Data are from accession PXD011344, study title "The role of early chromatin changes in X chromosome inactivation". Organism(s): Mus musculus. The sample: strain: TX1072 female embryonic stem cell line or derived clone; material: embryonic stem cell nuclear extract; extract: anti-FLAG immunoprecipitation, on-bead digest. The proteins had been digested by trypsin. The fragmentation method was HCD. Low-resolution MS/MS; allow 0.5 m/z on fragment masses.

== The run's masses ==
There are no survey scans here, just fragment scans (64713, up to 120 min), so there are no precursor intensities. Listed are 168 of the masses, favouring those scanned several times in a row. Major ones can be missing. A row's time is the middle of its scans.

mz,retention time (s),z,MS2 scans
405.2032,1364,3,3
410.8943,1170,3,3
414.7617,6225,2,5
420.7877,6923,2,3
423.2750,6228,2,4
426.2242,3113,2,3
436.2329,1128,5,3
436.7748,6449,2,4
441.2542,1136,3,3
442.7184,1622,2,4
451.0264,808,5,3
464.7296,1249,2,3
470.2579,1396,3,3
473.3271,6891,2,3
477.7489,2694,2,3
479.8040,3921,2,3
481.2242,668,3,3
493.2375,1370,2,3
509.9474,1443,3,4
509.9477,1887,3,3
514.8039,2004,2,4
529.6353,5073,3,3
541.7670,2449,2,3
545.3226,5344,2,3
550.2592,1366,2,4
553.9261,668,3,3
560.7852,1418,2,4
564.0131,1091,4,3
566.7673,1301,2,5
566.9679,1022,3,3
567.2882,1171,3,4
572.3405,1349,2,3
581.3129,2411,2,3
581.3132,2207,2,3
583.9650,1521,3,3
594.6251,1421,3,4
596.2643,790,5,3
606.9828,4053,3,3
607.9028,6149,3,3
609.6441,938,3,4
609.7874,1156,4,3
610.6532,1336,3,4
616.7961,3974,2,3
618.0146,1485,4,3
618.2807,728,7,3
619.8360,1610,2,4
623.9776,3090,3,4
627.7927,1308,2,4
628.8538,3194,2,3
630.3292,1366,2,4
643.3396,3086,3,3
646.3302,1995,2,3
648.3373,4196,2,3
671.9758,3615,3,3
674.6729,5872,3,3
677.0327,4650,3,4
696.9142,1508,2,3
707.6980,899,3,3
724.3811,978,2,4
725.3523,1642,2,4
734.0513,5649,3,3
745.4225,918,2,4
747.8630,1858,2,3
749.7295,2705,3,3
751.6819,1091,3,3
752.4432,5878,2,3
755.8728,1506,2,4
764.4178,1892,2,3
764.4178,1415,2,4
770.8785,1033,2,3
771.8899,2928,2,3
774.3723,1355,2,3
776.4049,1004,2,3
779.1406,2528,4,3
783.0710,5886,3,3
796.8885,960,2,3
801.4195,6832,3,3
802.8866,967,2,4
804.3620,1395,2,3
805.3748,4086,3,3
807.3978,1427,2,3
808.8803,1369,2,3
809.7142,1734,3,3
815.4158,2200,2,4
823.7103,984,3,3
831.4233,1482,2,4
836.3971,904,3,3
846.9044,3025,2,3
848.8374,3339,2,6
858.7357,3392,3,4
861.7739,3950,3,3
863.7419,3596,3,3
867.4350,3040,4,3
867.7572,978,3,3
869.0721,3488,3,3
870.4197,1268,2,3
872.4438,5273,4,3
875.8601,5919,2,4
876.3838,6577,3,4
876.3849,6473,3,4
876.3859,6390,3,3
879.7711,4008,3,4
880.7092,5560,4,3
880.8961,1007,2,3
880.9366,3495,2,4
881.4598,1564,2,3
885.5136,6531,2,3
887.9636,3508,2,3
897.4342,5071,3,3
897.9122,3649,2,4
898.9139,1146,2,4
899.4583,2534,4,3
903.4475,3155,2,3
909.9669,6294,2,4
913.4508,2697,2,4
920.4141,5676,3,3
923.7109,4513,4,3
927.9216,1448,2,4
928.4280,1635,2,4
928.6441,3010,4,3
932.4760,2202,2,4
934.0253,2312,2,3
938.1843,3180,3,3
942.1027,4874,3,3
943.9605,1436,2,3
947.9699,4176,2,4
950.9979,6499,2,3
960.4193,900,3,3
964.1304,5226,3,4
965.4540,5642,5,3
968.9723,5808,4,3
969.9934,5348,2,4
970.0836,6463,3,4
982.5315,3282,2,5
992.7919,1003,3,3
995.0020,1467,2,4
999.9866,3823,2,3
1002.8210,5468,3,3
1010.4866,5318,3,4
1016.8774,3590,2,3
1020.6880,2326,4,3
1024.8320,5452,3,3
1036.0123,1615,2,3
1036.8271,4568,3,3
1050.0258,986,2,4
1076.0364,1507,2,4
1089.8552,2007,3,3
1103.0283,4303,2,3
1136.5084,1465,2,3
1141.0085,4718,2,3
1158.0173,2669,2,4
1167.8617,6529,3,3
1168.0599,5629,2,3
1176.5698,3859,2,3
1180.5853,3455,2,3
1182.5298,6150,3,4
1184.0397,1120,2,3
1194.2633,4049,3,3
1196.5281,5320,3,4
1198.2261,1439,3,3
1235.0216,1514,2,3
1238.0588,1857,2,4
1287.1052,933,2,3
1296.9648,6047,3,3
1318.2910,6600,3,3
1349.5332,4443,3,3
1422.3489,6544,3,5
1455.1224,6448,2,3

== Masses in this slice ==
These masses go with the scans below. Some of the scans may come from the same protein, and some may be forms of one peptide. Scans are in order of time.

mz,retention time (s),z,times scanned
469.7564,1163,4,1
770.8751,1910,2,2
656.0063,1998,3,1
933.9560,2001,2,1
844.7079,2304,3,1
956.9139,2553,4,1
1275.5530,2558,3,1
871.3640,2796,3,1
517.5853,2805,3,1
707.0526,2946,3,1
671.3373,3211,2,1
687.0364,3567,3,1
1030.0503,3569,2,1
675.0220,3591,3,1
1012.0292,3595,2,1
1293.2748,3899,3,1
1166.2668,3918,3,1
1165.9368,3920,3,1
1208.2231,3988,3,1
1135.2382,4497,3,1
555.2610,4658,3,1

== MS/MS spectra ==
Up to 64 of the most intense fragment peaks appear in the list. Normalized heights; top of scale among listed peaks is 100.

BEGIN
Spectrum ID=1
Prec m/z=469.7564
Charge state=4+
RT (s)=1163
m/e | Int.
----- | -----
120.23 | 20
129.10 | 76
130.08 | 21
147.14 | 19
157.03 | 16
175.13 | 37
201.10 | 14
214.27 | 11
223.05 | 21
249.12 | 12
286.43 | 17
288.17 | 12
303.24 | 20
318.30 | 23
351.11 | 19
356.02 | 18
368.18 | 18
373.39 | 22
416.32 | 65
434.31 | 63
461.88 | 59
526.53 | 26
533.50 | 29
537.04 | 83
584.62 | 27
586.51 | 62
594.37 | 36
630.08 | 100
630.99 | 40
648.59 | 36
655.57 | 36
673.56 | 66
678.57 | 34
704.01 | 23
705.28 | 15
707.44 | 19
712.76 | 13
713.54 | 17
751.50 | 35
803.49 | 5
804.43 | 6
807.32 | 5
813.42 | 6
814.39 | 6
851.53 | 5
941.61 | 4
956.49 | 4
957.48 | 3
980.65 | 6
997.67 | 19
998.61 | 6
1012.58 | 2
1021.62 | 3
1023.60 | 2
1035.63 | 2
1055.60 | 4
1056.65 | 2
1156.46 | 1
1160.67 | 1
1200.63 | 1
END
Ion assignments: 175.13: y1 | 303.24: y2 | 416.32: y3 | 537.04: y9^2+ | 586.51: y10^2+ | 630.08: y11^2+ | 673.56: y12^2+ | 434.31: b4 | 705.28: b7 | 804.43: b8 | 851.53: b16^2+ | 157.03: y1-18 | 1055.60: y9-17 | 120.23: imm. F | 1056.65: y9-17 M+1
Peptide matches: {"KTGFPSSVDRVNTALQR": "99%"}

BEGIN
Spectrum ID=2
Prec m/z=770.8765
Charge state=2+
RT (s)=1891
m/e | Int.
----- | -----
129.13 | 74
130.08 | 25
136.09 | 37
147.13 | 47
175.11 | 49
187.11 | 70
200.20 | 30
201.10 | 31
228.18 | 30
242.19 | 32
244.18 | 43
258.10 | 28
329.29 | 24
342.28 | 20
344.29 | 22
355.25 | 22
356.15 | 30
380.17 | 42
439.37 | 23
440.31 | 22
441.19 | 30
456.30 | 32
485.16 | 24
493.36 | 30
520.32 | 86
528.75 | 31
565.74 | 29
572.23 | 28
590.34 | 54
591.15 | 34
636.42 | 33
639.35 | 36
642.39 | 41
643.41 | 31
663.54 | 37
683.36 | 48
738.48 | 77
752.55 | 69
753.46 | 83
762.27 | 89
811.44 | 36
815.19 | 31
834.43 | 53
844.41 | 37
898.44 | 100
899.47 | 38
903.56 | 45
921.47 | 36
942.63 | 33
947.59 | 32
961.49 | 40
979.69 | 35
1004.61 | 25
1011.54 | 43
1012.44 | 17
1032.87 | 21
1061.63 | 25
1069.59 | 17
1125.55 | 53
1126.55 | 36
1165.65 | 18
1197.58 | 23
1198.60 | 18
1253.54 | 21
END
Ion assignments: 520.32: y4 | 683.36: y5 | 811.44: y6 | 898.44: y7 | 1011.54: y8 | 1125.55: y9 | 1253.54: y10 | 258.10: y2-18 | 147.13: a2 | 175.11: y1 or b2 | 762.27: parent-18^2+ | 136.09: imm. Y | 899.47: y7 M+1 | 1012.44: y8 M+1 | 1126.55: y9 M+1
Peptide matches: {"SSLQNLSQYPM(ox)TR": "99%"}

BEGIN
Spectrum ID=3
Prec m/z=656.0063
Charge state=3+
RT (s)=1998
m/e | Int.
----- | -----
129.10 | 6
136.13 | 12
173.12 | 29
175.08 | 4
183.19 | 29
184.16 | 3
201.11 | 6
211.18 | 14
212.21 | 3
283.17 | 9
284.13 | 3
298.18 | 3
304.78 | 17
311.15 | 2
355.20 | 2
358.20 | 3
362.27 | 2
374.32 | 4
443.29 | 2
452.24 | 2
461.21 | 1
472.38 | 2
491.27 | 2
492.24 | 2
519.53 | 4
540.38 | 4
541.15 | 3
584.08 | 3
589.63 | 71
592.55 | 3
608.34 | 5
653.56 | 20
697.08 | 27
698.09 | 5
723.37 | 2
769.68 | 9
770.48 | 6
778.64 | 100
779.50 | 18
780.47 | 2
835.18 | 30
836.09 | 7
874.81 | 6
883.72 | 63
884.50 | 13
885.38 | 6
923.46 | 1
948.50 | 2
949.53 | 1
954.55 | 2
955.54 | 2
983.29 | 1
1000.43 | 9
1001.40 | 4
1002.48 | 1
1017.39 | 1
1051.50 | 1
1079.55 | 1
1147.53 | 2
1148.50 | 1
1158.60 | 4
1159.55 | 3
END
Ion assignments: 175.08: y1 | 608.34: y4 | 304.78: y4^2+ | 1079.55: y8 | 540.38: y8^2+ | 653.56: y10^2+ | 697.08: y11^2+ | 778.64: y12^2+ | 519.53: y12^3+ | 835.18: y13^2+ | 883.72: y14^2+ | 589.63: y14^3+ | 201.11: b2 | 298.18: b3 | 183.19: b2-18 | 173.12: a2 | 769.68: y12-18^2+ or y12-17^2+ | 136.13: imm. Y
Peptide matches: {"SLPIYSPEKVEDYRNR": "99%"}

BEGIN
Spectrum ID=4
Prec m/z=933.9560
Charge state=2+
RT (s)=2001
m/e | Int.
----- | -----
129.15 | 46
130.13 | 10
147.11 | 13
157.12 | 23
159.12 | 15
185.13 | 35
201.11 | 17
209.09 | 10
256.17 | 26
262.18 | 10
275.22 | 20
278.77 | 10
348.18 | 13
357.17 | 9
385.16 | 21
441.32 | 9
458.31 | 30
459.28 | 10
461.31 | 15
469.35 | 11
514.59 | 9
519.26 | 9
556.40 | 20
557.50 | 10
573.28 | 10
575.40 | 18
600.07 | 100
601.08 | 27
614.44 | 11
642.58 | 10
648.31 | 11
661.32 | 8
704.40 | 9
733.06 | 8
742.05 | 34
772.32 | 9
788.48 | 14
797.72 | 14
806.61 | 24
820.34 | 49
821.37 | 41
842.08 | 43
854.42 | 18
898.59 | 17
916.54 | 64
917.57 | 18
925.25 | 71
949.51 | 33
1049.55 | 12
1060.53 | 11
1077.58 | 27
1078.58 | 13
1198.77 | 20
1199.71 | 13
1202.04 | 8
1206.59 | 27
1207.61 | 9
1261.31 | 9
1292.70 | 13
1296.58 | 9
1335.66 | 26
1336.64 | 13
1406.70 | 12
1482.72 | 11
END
Ion assignments: 147.11: y1 | 275.22: y2 | 461.31: y3 | 575.40: y4 | 704.40: y5 | 949.51: y7 | 1077.58: y8 | 1206.59: y9 | 1335.66: y10 | 1482.72: y11 | 742.05: y11^2+ | 806.61: y12^2+ | 842.08: y13^2+ | 898.59: y14^2+ | 185.13: b2 | 256.17: b3 | 385.16: b4 | 661.32: b6 | 1049.55: b9 | 1292.70: b11 | 1406.70: b12 | 129.15: y1-18 | 1060.53: y8-17 | 772.32: b7-18 | 157.12: a2 | 357.17: a4 | 925.25: parent-18^2+ | 159.12: imm. W | 1078.58: y8 M+1 | 1207.61: y9 M+1 | 1336.64: y10 M+1
Peptide matches: {"ALAEFEEKMNENWKK": "99%"}

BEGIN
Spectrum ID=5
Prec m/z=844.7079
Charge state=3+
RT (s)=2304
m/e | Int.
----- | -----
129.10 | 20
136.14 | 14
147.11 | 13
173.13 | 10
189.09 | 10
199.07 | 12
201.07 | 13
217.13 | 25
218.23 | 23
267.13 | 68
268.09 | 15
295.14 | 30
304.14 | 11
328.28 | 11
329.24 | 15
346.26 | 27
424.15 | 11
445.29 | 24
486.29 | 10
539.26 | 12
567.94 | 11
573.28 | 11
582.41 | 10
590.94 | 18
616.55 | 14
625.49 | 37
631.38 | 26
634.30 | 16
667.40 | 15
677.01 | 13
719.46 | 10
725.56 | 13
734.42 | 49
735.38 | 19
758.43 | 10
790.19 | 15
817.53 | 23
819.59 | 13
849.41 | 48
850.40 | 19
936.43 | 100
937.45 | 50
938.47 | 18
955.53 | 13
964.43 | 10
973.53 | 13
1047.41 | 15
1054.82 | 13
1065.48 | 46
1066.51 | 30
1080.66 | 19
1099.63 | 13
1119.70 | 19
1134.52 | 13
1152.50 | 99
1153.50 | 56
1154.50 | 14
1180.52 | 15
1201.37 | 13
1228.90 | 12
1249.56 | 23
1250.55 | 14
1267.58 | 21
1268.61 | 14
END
Ion assignments: 147.11: y1 | 346.26: y3 | 445.29: y4 | 631.38: y6 | 734.42: y7 | 849.41: y8 | 936.43: y9 | 1065.48: y10 | 1152.50: y11 | 677.01: y13^2+ | 1119.70: y21^2+ | 1201.37: y22^2+ | 295.14: b2 | 424.15: b3 | 539.26: b4 | 667.40: b5 | 964.43: b8 | 1180.52: b10 | 590.94: b10^2+ | 1267.58: b11 | 634.30: b11^2+ | 129.10: y1-18 | 329.24: y3-17 | 1134.52: y11-18 | 567.94: y11-18^2+ | 1249.56: b11-18 | 625.49: b11-18^2+ | 725.56: b13-18^2+ | 267.13: a2 | 136.14: imm. Y | 735.38: y7 M+1 | 850.40: y8 M+1 | 937.45: y9 M+1 | 1066.51: y10 M+1 | 1153.50: y11 M+1 | 1250.55: b11-18 M+1 | 1268.61: b11 M+1
Peptide matches: {"MYEDKPLSSESLSESDCGEVQAK": "99%"}

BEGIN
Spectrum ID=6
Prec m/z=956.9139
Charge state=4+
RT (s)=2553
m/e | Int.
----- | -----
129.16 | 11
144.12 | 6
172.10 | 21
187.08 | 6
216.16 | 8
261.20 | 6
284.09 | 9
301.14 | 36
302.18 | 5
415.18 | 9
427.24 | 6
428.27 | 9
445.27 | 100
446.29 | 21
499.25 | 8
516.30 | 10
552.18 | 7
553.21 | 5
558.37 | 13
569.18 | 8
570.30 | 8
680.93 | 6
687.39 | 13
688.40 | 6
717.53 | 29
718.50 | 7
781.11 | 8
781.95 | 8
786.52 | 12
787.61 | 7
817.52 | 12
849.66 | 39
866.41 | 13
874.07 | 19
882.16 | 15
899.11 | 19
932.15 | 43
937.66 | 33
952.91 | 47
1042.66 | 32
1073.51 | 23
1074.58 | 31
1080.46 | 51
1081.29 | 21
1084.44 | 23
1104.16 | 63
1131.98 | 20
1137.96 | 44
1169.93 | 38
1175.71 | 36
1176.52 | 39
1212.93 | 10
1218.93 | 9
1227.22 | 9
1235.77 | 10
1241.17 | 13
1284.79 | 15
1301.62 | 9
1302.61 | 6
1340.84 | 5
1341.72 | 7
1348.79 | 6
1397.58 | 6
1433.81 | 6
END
Ion assignments: 261.20: y2 | 445.27: y4 | 558.37: y5 | 687.39: y6 | 786.52: y7 | 1073.51: y10 | 1301.62: y12 | 899.11: y25^3+ | 1080.46: y30^3+ | 1104.16: y31^3+ | 1137.96: y32^3+ | 1175.71: y33^3+ | 1218.93: y34^3+ | 172.10: b2 | 301.14: b3 | 415.18: b4 | 516.30: b5 | 1227.22: b35^3+ | 129.16: y1-18 | 427.24: y4-18 | 428.27: y4-17 | 284.09: b3-17 | 499.25: b5-17 | 569.18: b6-18 | 570.30: b6-17 | 144.12: a2 | 446.29: y4 M+1 | 688.40: y6 M+1 | 787.61: y7 M+1 | 1302.61: y12 M+1
Peptide matches: {"NGENTANGEENGAHTIANNHTDMMEVDGDVEIPSNK": "90%"}

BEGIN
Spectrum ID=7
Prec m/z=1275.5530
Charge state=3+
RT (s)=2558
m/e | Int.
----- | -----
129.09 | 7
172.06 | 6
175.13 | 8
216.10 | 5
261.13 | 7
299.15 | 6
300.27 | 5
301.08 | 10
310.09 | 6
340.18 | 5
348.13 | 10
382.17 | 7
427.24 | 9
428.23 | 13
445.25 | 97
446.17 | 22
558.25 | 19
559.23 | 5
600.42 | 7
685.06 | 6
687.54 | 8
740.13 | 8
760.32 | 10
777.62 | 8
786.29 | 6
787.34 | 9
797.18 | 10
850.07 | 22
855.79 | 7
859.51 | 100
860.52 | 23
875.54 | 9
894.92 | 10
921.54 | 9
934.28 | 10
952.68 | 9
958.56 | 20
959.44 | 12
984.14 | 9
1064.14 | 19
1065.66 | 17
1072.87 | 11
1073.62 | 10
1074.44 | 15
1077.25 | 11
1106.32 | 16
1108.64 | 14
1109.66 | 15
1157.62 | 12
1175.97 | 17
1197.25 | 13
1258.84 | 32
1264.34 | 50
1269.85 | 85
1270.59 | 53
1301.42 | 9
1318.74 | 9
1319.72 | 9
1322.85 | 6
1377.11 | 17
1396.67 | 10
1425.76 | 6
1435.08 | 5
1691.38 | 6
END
Same neutral mass as scan 6, at another charge and at about the same time. Recurring here: scan 6's b3, y2, y4, y5, y6, y7, y12 and y33^3+.
Ion assignments: 261.13: y2 | 348.13: y3 | 445.25: y4 | 558.25: y5 | 687.54: y6 | 786.29: y7 | 958.56: y9 | 1301.42: y12 | 1072.87: y19^2+ | 1108.64: y20^2+ | 1175.97: y33^3+ | 172.06: b2 | 301.08: b3 | 1258.84: b13 | 1197.25: b23^2+ | 129.09: y1-18 | 427.24: y4-18 | 428.23: y4-17 | 1064.14: y19-18^2+ | 859.51: a9 | 1074.44: b21^2+ or y30-18^3+ | 1269.85: parent-18^3+ | 446.17: y4 M+1 | 559.23: y5 M+1 | 959.44: y9 M+1
Peptide matches: {"NGENTANGEENGAHTIANNHTDMMEVDGDVEIPSNK": "90%"}

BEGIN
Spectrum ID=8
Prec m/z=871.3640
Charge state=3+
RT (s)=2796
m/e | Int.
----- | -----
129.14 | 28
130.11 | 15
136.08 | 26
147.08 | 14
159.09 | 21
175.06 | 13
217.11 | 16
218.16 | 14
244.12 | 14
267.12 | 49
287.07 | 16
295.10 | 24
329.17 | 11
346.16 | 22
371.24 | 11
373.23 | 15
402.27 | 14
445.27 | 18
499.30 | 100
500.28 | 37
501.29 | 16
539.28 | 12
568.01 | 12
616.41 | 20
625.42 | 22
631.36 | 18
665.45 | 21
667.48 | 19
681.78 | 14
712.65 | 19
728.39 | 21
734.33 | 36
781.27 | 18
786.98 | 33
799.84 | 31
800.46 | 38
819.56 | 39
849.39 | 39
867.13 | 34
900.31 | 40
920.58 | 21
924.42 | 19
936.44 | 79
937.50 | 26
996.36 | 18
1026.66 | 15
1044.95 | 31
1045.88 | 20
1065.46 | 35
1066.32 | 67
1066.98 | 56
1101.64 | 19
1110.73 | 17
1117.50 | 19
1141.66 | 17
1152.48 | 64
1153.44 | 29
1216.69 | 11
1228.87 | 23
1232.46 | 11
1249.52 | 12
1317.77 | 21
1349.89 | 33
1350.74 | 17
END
Ion assignments: 147.08: y1 | 218.16: y2 | 346.16: y3 | 445.27: y4 | 631.36: y6 | 734.33: y7 | 849.39: y8 | 936.44: y9 | 1065.46: y10 | 1152.48: y11 | 295.10: b2 | 539.28: b4 | 129.14: y1-18 | 329.17: y3-17 | 819.56: y16-98^2+ | 924.42: y18-98^2+ | 1110.73: y21-98^2+ | 1249.52: b11-98 | 625.42: b11-98^2+ | 665.45: b11-18^2+ | 681.78: b12-98^2+ | 267.12: a2 | 136.08: imm. Y | 937.50: y9 M+1 | 1153.44: y11 M+1
Peptide matches: {"MYEDKPLS(ph)SESLSESDCGEVQAK": "40%", "MYEDKPLSS(ph)ESLSESDCGEVQAK": "30%", "MYEDKPLSSES(ph)LSESDCGEVQAK": "20%"}
The fragments leave the site open.

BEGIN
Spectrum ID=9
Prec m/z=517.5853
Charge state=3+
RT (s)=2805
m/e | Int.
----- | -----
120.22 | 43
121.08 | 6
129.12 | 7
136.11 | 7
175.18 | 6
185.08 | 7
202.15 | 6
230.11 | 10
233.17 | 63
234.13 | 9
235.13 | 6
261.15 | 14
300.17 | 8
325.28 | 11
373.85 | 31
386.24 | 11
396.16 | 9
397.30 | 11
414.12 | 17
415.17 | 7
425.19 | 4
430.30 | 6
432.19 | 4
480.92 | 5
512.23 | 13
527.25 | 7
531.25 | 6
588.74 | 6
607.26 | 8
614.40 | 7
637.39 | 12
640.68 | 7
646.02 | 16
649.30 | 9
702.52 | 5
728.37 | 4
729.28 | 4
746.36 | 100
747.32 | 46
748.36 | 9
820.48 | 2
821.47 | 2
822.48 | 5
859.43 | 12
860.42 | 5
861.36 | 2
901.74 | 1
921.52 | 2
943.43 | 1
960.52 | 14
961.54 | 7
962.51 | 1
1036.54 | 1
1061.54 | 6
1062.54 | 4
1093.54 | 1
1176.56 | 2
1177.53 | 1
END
Ion assignments: 175.18: y1 | 425.19: y3 | 512.23: y4 | 649.30: y5 | 325.28: y5^2+ | 746.36: y6 | 373.85: y6^2+ | 859.43: y7 | 430.30: y7^2+ | 960.52: y8 | 480.92: y8^2+ | 1061.54: y9 | 531.25: y9^2+ | 1176.56: y10 | 588.74: y10^2+ | 646.02: y11^2+ | 702.52: y12^2+ | 261.15: b2 | 728.37: y6-18 | 729.28: y6-17 | 233.17: a2 | 120.22: imm. F | 747.32: y6 M+1 | 860.42: y7 M+1 | 961.54: y8 M+1 | 1062.54: y9 M+1 | 1177.53: y10 M+1
Peptide matches: {"FLNDTTLPHSCFR": "99%"}

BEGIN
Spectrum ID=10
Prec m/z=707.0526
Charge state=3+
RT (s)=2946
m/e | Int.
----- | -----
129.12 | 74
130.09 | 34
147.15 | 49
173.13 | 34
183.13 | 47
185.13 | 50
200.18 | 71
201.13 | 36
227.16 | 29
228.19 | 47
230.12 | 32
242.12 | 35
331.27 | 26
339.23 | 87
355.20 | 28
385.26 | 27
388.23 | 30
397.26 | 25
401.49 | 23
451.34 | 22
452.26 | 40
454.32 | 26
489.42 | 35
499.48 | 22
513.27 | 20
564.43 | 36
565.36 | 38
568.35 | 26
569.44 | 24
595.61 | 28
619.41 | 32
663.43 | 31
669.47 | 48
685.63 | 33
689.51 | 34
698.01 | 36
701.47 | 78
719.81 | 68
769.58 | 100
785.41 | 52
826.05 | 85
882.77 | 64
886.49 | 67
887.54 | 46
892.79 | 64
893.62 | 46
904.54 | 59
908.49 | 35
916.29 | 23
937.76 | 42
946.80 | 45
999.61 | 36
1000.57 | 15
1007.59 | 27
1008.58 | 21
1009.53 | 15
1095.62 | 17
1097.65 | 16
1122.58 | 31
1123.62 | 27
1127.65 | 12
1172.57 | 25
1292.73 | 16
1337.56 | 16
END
Ion assignments: 147.15: y1 | 388.23: y3 | 397.26: y6^2+ | 908.49: y7 | 1007.59: y8 | 1122.58: y9 | 1337.56: y11 | 669.47: y11^2+ | 719.81: y12^2+ | 769.58: y13^2+ | 513.27: y13^3+ | 826.05: y14^2+ | 882.77: y15^2+ | 946.80: y16^2+ | 228.19: b2 | 499.48: b9^2+ | 129.12: y1-18 | 242.12: y2-18 | 451.34: b4-18 | 200.18: a2 | 1008.58: y8 M+1 | 1123.62: y9 M+1
Peptide matches: {"QVQLLVTSQDVDNYKQIK": "99%"}

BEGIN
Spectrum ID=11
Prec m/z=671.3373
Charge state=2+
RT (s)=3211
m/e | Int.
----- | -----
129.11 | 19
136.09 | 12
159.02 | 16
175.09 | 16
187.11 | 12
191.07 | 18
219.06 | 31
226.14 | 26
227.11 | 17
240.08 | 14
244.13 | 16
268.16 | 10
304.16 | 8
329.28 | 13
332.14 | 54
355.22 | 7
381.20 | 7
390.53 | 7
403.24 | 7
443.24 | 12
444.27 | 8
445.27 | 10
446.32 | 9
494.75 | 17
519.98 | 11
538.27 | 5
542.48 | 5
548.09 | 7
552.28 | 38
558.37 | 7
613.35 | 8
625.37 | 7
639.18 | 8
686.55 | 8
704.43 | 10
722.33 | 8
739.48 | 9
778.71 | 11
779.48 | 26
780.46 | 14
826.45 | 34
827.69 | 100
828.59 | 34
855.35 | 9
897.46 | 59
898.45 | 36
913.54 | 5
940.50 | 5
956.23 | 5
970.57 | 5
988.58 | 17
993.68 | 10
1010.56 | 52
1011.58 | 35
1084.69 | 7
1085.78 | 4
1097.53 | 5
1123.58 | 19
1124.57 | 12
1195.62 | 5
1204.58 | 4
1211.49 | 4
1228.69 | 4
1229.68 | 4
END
Ion assignments: 175.09: y1 | 538.27: y4 | 625.37: y5 | 739.48: y6 | 826.45: y7 | 897.46: y8 | 1010.56: y9 | 1123.58: y10 | 219.06: b2 | 332.14: b3 | 445.27: b4 | 722.33: y6-17 | 191.07: a2 | 304.16: a3 | 898.45: y8 M+1 | 1011.58: y9 M+1 | 1124.57: y10 M+1
Peptide matches: {"M(ox)ALLASNSCFIR": "99%"}

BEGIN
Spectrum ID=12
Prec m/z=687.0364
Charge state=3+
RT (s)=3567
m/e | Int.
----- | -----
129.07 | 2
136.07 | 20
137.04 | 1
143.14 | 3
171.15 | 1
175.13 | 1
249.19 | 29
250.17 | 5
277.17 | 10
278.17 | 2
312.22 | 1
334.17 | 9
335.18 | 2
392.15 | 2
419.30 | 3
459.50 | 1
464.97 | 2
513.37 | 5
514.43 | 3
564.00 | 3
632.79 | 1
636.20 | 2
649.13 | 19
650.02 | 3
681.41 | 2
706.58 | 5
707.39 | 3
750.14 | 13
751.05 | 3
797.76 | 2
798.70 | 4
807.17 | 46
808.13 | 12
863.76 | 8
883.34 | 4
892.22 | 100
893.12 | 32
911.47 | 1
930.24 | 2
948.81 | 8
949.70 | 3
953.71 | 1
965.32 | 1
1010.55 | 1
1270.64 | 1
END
Ion assignments: 513.37: y5 | 564.00: y11^2+ | 649.13: y13^2+ | 706.58: y14^2+ | 750.14: y15^2+ | 807.17: y16^2+ | 863.76: y17^2+ | 892.22: y18^2+ | 948.81: y19^2+ | 277.17: b2 | 334.17: b3 | 249.19: a2 | 419.30: a4 | 681.41: parent-18^3+ | 136.07: imm. Y
Peptide matches: {"YLGINSDGLVVGRSDAIGPR": "99%"}

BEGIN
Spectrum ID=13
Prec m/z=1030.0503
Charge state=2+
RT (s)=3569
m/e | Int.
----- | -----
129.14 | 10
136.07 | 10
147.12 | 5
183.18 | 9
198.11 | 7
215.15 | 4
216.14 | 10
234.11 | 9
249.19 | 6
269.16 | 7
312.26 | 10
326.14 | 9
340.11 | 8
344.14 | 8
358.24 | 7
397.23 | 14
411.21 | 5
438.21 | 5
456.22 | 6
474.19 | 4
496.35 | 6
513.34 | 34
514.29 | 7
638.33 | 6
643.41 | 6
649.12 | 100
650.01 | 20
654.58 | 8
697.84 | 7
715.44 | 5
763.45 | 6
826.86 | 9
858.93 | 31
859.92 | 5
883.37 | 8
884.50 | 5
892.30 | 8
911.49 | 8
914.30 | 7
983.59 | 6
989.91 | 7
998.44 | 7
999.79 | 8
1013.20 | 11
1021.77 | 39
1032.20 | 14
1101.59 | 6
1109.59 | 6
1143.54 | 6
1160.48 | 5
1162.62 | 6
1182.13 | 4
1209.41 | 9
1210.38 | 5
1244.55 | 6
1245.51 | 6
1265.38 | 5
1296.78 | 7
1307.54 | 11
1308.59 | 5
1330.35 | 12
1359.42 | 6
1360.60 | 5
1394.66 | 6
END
Same neutral mass as scan 12, at another charge and at about the same time. Shared peaks include scan 12's y5, y13^2+ and y18^2+.
Ion assignments: 513.34: y5 | 715.44: y7 | 1296.78: y13 | 649.12: y13^2+ | 892.30: y18^2+ | 763.45: b7 | 312.26: y3-17 | 496.35: y5-17 | 911.49: y9-17 | 1109.59: y11-17 | 1394.66: y14-17 | 249.19: a2
Peptide matches: {"YLGINSDGLVVGRSDAIGPR": "90%"}

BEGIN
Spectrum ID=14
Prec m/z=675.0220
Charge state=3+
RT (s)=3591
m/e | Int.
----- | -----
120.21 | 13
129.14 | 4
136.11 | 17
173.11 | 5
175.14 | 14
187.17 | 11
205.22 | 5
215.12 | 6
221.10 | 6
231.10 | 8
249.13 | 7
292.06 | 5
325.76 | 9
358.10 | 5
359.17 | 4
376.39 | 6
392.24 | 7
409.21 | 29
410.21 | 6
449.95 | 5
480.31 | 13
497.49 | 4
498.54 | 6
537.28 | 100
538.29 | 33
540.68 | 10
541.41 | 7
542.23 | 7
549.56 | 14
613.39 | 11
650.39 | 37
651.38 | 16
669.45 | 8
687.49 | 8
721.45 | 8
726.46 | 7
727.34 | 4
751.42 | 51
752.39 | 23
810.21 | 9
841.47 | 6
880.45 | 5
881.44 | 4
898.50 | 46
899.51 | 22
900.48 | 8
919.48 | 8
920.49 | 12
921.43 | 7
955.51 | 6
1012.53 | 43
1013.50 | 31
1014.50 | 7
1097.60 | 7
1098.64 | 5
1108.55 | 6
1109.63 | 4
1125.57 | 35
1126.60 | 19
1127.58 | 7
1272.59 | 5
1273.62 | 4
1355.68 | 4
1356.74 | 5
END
Ion assignments: 175.14: y1 | 409.21: y3 | 205.22: y3^2+ | 480.31: y4 | 537.28: y5 | 650.39: y6 | 325.76: y6^2+ | 751.42: y7 | 376.39: y7^2+ | 898.50: y8 | 449.95: y8^2+ | 810.21: y15^2+ | 540.68: y15^3+ | 129.14: b2 | 292.06: b3 | 542.23: b5 | 613.39: b6 | 726.46: b7 | 841.47: b8 | 955.51: b9 | 1012.53: b10 | 1125.57: b11 | 1272.59: b12 | 687.49: b13^2+ | 392.24: y3-17 | 880.45: y8-18 | 1108.55: b11-17 | 1355.68: b13-18 | 669.45: parent-18^3+ | 120.21: imm. F | 136.11: imm. Y | 410.21: y3 M+1 | 538.29: y5 M+1 | 651.38: y6 M+1 | 727.34: b7 M+1 | 752.39: y7 M+1 | 899.51: y8 M+1 | 1013.50: b10 M+1 | 1109.63: b11-17 M+1 | 1126.60: b11 M+1 | 1273.62: b12 M+1
Peptide matches: {"GAYIHALDNGLFTLGAPHR": "99%"}

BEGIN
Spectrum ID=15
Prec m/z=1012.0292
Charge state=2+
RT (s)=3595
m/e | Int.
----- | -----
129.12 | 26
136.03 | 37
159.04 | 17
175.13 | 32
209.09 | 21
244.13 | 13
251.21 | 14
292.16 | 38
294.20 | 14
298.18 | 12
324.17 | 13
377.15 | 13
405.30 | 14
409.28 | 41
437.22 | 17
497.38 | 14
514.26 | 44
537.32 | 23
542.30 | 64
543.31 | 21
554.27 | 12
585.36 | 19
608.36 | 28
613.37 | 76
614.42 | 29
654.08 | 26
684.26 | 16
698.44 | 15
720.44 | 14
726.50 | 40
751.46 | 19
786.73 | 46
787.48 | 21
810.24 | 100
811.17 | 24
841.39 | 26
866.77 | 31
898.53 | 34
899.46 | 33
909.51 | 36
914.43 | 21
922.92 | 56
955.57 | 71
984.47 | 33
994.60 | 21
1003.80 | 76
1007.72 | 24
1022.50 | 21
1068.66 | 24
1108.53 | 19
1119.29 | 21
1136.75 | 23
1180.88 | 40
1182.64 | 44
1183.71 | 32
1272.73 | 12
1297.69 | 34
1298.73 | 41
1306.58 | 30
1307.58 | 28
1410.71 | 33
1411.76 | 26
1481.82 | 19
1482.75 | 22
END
Same neutral mass as scan 14, at another charge and at about the same time. Shared peaks include that scan's b9, b12, y1, y3, y5, y7, y8 and y15^2+.
Ion assignments: 175.13: y1 | 409.28: y3 | 537.32: y5 | 751.46: y7 | 898.53: y8 | 1068.66: y10 | 1182.64: y11 | 1297.69: y12 | 1410.71: y13 | 1481.82: y14 | 810.24: y15^2+ | 866.77: y16^2+ | 129.12: b2 | 292.16: b3 | 405.30: b4 | 542.30: b5 | 613.37: b6 | 726.50: b7 | 841.39: b8 | 955.57: b9 | 1272.73: b12 | 294.20: y2-18 | 497.38: y9-18^2+ | 1108.53: b11-17 | 585.36: a6 | 698.44: a7 | 994.60: y9-17 or b10-18 | 136.03: imm. Y | 543.31: b5 M+1 | 614.42: b6 M+1 | 1183.71: y11 M+1 | 1411.76: y13 M+1 | 1482.75: y14 M+1
Peptide matches: {"GAYIHALDNGLFTLGAPHR": "99%"}

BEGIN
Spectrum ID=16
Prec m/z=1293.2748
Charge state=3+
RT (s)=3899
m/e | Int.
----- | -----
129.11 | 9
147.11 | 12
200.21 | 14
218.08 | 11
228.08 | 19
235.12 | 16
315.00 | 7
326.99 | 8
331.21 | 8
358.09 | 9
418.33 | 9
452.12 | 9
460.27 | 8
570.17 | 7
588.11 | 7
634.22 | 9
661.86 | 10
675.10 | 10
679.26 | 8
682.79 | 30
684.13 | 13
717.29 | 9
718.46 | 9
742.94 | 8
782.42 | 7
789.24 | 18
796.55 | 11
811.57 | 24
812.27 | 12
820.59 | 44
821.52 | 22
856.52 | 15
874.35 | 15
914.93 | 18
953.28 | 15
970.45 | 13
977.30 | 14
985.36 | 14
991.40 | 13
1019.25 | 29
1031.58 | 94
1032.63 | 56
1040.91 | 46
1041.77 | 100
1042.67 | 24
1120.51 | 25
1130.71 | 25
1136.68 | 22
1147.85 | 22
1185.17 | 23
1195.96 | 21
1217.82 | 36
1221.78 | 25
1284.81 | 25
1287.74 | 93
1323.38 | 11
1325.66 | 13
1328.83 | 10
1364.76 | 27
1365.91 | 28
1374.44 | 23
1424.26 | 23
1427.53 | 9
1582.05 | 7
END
Ion assignments: 147.11: y1 | 218.08: y2 | 331.21: y3 | 418.33: y4 | 1031.58: y10 | 1130.71: y11 | 1364.76: y13 | 682.79: y13^2+ | 811.57: y16^2+ | 228.08: b2 | 460.27: b4 | 588.11: b5 | 661.86: b11^2+ | 856.52: b14^2+ | 1221.78: b21^2+ | 1374.44: b24^2+ | 129.11: y1-18 | 570.17: b5-18 | 200.21: a2 or y2-18 | 1032.63: y10 M+1
Peptide matches: {"NIMTQQKDSFEMEEVQSTEGEAPHVPATCQLSLAK with an M+1 precursor": "70%", "NIMTQQ(deam)KDSFEMEEVQSTEGEAPHVPATCQLSLAK": "15%"}

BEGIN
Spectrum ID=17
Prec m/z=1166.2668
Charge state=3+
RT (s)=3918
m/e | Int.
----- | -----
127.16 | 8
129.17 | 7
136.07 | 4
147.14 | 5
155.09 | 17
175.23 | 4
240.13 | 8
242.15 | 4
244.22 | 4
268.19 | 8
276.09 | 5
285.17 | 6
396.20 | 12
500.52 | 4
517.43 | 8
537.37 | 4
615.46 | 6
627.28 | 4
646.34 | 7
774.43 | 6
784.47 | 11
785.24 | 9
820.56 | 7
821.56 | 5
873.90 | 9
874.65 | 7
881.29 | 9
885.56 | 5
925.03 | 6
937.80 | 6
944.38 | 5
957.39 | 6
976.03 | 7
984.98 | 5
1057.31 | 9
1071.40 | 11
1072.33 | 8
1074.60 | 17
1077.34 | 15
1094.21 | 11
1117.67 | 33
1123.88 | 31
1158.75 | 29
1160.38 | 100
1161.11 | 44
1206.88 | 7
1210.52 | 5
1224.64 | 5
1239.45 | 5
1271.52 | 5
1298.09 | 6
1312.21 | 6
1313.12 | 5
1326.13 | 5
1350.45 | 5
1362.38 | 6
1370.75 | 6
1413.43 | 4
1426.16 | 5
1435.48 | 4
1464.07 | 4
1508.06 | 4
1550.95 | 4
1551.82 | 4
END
Ion assignments: 147.14: y1 | 276.09: y2 | 517.43: y4 | 646.34: y5 | 774.43: y6 | 1158.75: y18^2+ | 1508.06: y25^2+ | 155.09: b2 | 268.19: b3 | 396.20: b4 | 627.28: b7 | 1362.38: b24^2+ | 1426.16: b25^2+ | 1074.60: b28^3+ | 1117.67: b29^3+ | 129.17: y1-18 | 1071.40: y27-18^3+ | 127.16: a2 | 240.13: a3 | 1077.34: y17^2+ or y27^3+ | 1160.38: parent-18^3+ | 136.07: imm. Y
Peptide matches: {"GPIQSSGPTIQDYLN(deam)RPRPTWEEVKEQLEK": "30%", "GPIQSSGPTIQDYLNRPR(cit)PTWEEVKEQLEK": "15%", "GPIQSSGPTIQDYLNRPRPTWEEVKEQLEK with an M+1 precursor": "15%"}

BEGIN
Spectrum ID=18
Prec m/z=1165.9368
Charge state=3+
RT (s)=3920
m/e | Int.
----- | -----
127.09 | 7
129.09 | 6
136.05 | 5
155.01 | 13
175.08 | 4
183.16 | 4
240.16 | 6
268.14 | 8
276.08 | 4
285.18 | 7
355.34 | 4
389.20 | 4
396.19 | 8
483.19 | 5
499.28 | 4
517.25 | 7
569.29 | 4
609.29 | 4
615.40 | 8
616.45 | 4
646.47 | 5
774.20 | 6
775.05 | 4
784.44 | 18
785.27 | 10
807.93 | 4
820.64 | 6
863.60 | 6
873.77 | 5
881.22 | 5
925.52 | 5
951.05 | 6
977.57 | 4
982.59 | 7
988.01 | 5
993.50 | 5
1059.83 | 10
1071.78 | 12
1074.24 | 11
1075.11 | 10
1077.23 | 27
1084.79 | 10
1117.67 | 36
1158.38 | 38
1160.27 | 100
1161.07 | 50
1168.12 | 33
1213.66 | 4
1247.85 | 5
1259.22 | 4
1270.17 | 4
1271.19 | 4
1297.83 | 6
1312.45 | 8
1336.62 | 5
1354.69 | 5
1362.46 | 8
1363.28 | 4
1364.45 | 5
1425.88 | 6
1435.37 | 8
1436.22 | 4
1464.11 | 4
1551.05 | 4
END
Ion assignments: 276.08: y2 | 389.20: y3 | 517.25: y4 | 646.47: y5 | 1158.38: y18^2+ | 1435.37: y23^2+ | 1551.05: y26^2+ | 155.01: b2 | 268.14: b3 | 396.19: b4 | 483.19: b5 | 1247.85: b22^2+ | 1312.45: b23^2+ | 1425.88: b25^2+ | 1074.24: b28^3+ | 1117.67: b29^3+ | 129.09: y1-18 | 499.28: y4-18 | 609.29: b7-18 | 127.09: a2 | 240.16: a3 | 1160.27: parent-18^3+ | 136.05: imm. Y
Peptide matches: {"GPIQSSGPTIQDYLNRPRPTWEEVKEQLEK": "99%"}

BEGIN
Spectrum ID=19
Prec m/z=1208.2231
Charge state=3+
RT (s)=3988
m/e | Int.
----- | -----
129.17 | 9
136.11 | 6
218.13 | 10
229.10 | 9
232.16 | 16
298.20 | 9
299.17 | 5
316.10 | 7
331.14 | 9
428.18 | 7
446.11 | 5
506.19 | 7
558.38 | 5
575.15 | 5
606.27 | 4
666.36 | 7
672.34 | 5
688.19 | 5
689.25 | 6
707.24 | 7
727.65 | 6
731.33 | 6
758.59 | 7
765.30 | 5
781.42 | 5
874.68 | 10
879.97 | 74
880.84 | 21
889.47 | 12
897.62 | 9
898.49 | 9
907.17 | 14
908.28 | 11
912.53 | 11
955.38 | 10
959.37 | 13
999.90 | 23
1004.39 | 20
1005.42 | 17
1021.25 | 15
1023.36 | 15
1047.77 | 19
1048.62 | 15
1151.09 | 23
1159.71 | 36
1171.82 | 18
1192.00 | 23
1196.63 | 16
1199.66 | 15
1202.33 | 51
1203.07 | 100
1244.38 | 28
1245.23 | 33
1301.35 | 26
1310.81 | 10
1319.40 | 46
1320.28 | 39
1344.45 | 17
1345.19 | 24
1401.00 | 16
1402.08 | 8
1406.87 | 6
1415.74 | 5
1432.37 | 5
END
Ion assignments: 218.13: y2 | 331.14: y3 | 558.38: y5 | 672.34: y6 | 889.47: y8 | 1023.36: y18^2+ | 1344.45: y25^2+ | 1401.00: y26^2+ | 1151.09: y32^3+ | 229.10: b3 | 316.10: b4 | 232.16: b5^2+ | 707.24: b7 | 1047.77: b20^2+ | 731.33: b21^3+ | 129.17: y1-18 | 298.20: b4-18 | 446.11: b5-17 | 575.15: b6-17 | 689.25: b7-18 | 1004.39: b10-18 | 1244.38: y23^2+ or b24-18^2+ | 1202.33: parent-18^3+
Peptide matches: {"NGGSFEDDLSLGAEANHLHEPDAQVENCNNILAK with an M+1 precursor": "50%", "NGGSFEDDLSLGAEANHLHEPDAQ(deam)VENCNNILAK": "30%"}
Either deamidation, or the instrument picked a heavier isotope.

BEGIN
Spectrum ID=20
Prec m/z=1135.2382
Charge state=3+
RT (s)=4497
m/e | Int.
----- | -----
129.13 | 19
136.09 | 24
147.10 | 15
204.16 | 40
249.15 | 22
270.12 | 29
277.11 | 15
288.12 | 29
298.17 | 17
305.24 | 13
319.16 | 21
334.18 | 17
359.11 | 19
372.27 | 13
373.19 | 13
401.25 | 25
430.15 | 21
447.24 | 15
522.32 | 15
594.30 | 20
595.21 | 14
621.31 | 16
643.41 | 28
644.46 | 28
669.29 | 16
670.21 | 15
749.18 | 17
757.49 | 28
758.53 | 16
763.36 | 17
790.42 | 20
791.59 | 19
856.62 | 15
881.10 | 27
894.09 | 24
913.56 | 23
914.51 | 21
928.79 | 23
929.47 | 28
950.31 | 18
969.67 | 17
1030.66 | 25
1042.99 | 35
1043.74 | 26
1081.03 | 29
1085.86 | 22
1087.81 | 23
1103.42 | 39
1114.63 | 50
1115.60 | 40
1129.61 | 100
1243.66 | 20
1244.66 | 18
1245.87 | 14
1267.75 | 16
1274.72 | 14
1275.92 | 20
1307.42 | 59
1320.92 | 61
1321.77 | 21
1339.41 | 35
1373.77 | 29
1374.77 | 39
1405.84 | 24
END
Ion assignments: 147.10: y1 | 204.16: y2 | 319.16: y3 | 594.30: y5 | 790.42: y7 | 894.09: y15^2+ | 929.47: y16^2+ | 1030.66: y18^2+ | 1320.92: y24^2+ | 277.11: b2 | 334.18: b3 | 763.36: b7 | 1085.86: b21^2+ | 1307.42: b24^2+ | 1405.84: b26^2+ | 129.13: y1-18 | 1114.63: b11-17 | 249.15: a2 | 447.24: y4 or b4 | 1129.61: parent-18^3+ | 136.09: imm. Y | 1115.60: b11-17 M+1
Peptide matches: {"YLGINSDGLVVGRSDAIGPREQ(deam)WEPVFQDGK": "50%", "YLGINSDGLVVGRSDAIGPREQWEPVFQ(deam)DGK": "20%", "YLGINSDGLVVGRSDAIGPREQWEPVFQDGK with an M+1 precursor": "5%"}

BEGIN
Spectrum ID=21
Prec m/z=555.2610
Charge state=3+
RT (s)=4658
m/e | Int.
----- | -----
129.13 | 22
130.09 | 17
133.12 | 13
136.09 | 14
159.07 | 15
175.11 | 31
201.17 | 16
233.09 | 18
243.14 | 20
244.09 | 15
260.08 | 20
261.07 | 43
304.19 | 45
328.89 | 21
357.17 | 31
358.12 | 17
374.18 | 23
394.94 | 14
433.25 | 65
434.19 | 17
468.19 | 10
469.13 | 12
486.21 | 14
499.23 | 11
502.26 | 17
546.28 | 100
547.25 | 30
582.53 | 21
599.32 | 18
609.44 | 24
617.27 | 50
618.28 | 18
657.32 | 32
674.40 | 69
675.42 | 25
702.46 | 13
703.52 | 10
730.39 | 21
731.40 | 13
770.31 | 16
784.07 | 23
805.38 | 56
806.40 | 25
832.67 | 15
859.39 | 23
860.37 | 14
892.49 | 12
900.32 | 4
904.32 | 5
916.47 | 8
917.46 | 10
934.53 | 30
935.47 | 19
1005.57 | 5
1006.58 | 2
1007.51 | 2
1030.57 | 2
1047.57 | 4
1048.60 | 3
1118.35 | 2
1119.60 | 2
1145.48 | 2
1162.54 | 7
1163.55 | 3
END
Ion assignments: 175.11: y1 | 304.19: y2 | 433.25: y3 | 546.28: y4 | 674.40: y5 | 805.38: y6 | 934.53: y7 | 468.19: y7^2+ | 1047.57: y8 | 1162.54: y9 | 702.46: y11^2+ | 261.07: b2 | 374.18: b3 | 502.26: b4 | 617.27: b5 | 730.39: b6 | 859.39: b7 | 1118.35: b9 | 657.32: y5-17 | 916.47: y7-18 | 917.46: y7-17 | 599.32: b5-18 | 233.09: a2 | 434.19: y3 M+1 | 547.25: y4 M+1 | 618.28: b5 M+1 | 675.42: y5 M+1 | 731.40: b6 M+1 | 806.40: y6 M+1 | 860.37: b7 M+1 | 935.47: y7 M+1 | 1163.55: y9 M+1
Peptide matches: {"MELQDLEMQLEER": "99%"}

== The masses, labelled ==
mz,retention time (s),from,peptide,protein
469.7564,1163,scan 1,KTGFPSSVDRVNTALQR,Itprid2
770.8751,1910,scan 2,SSLQNLSQYPM(ox)TR,Itprid2
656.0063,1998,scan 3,SLPIYSPEKVEDYRNR,Myo1b
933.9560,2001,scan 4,ALAEFEEKMNENWKK,Fam133b
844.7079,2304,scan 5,MYEDKPLSSESLSESDCGEVQAK,Fam133b
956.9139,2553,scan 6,NGENTANGEENGAHTIANNHTDMMEVDGDVEIPSNK,Tbl1xr1
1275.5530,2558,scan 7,NGENTANGEENGAHTIANNHTDMMEVDGDVEIPSNK,Tbl1xr1
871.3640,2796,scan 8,MYEDKPLS(ph)SESLSESDCGEVQAK (site uncertain),Fam133b
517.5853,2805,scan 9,FLNDTTLPHSCFR,Myo1b
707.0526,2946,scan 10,QVQLLVTSQDVDNYKQIK,Itpr1
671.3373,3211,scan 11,M(ox)ALLASNSCFIR,Frg1
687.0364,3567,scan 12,YLGINSDGLVVGRSDAIGPR,Frg1
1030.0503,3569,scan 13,YLGINSDGLVVGRSDAIGPR,Frg1
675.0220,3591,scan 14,GAYIHALDNGLFTLGAPHR,Frg1
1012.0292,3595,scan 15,GAYIHALDNGLFTLGAPHR,Frg1
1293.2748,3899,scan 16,NIMTQQKDSFEMEEVQSTEGEAPHVPATCQLSLAK with an M+1 precursor (modification uncertain),Itprid2
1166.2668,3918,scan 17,GPIQSSGPTIQDYLN(deam)RPRPTWEEVKEQLEK (only a guess),"Fam133b, if the peptide is right"
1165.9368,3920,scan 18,GPIQSSGPTIQDYLNRPRPTWEEVKEQLEK,Fam133b
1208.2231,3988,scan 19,NGGSFEDDLSLGAEANHLHEPDAQVENCNNILAK with an M+1 precursor (uncertain),"Itprid2, if the peptide is right"
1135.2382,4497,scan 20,YLGINSDGLVVGRSDAIGPREQ(deam)WEPVFQDGK (only a guess),"Frg1, if the peptide is right"
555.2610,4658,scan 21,MELQDLEMQLEER,Itprid2

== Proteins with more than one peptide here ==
- Scans 1, 2, 16 and 21: 4 peptides of Protein ITPRID2 (Itprid2, Q922B9). These scans cover residues 457-491, 680-696, 918-930 and 1009-1021 of its 1252 residues. Scan 19 may belong here too.
- Scans 3 and 9: 2 peptides of Unconventional myosin-Ib (Myo1b, P46735). These scans cover residues 60-75 and 499-511 of its 1107 residues.
- Scans 4, 5, 8 and 18: 3 peptides of Protein FAM133B (Fam133b, Q9CVI2). These scans cover residues 21-50, 57-71 and 183-205 of its 245 residues. Scan 17 may belong here too.
- Scans 11, 12, 13, 14 and 15: 3 peptides of Protein FRG1 (Frg1, P97376). These scans cover residues 67-85, 116-135 and 147-158 of its 258 residues. Scan 20 may belong here too.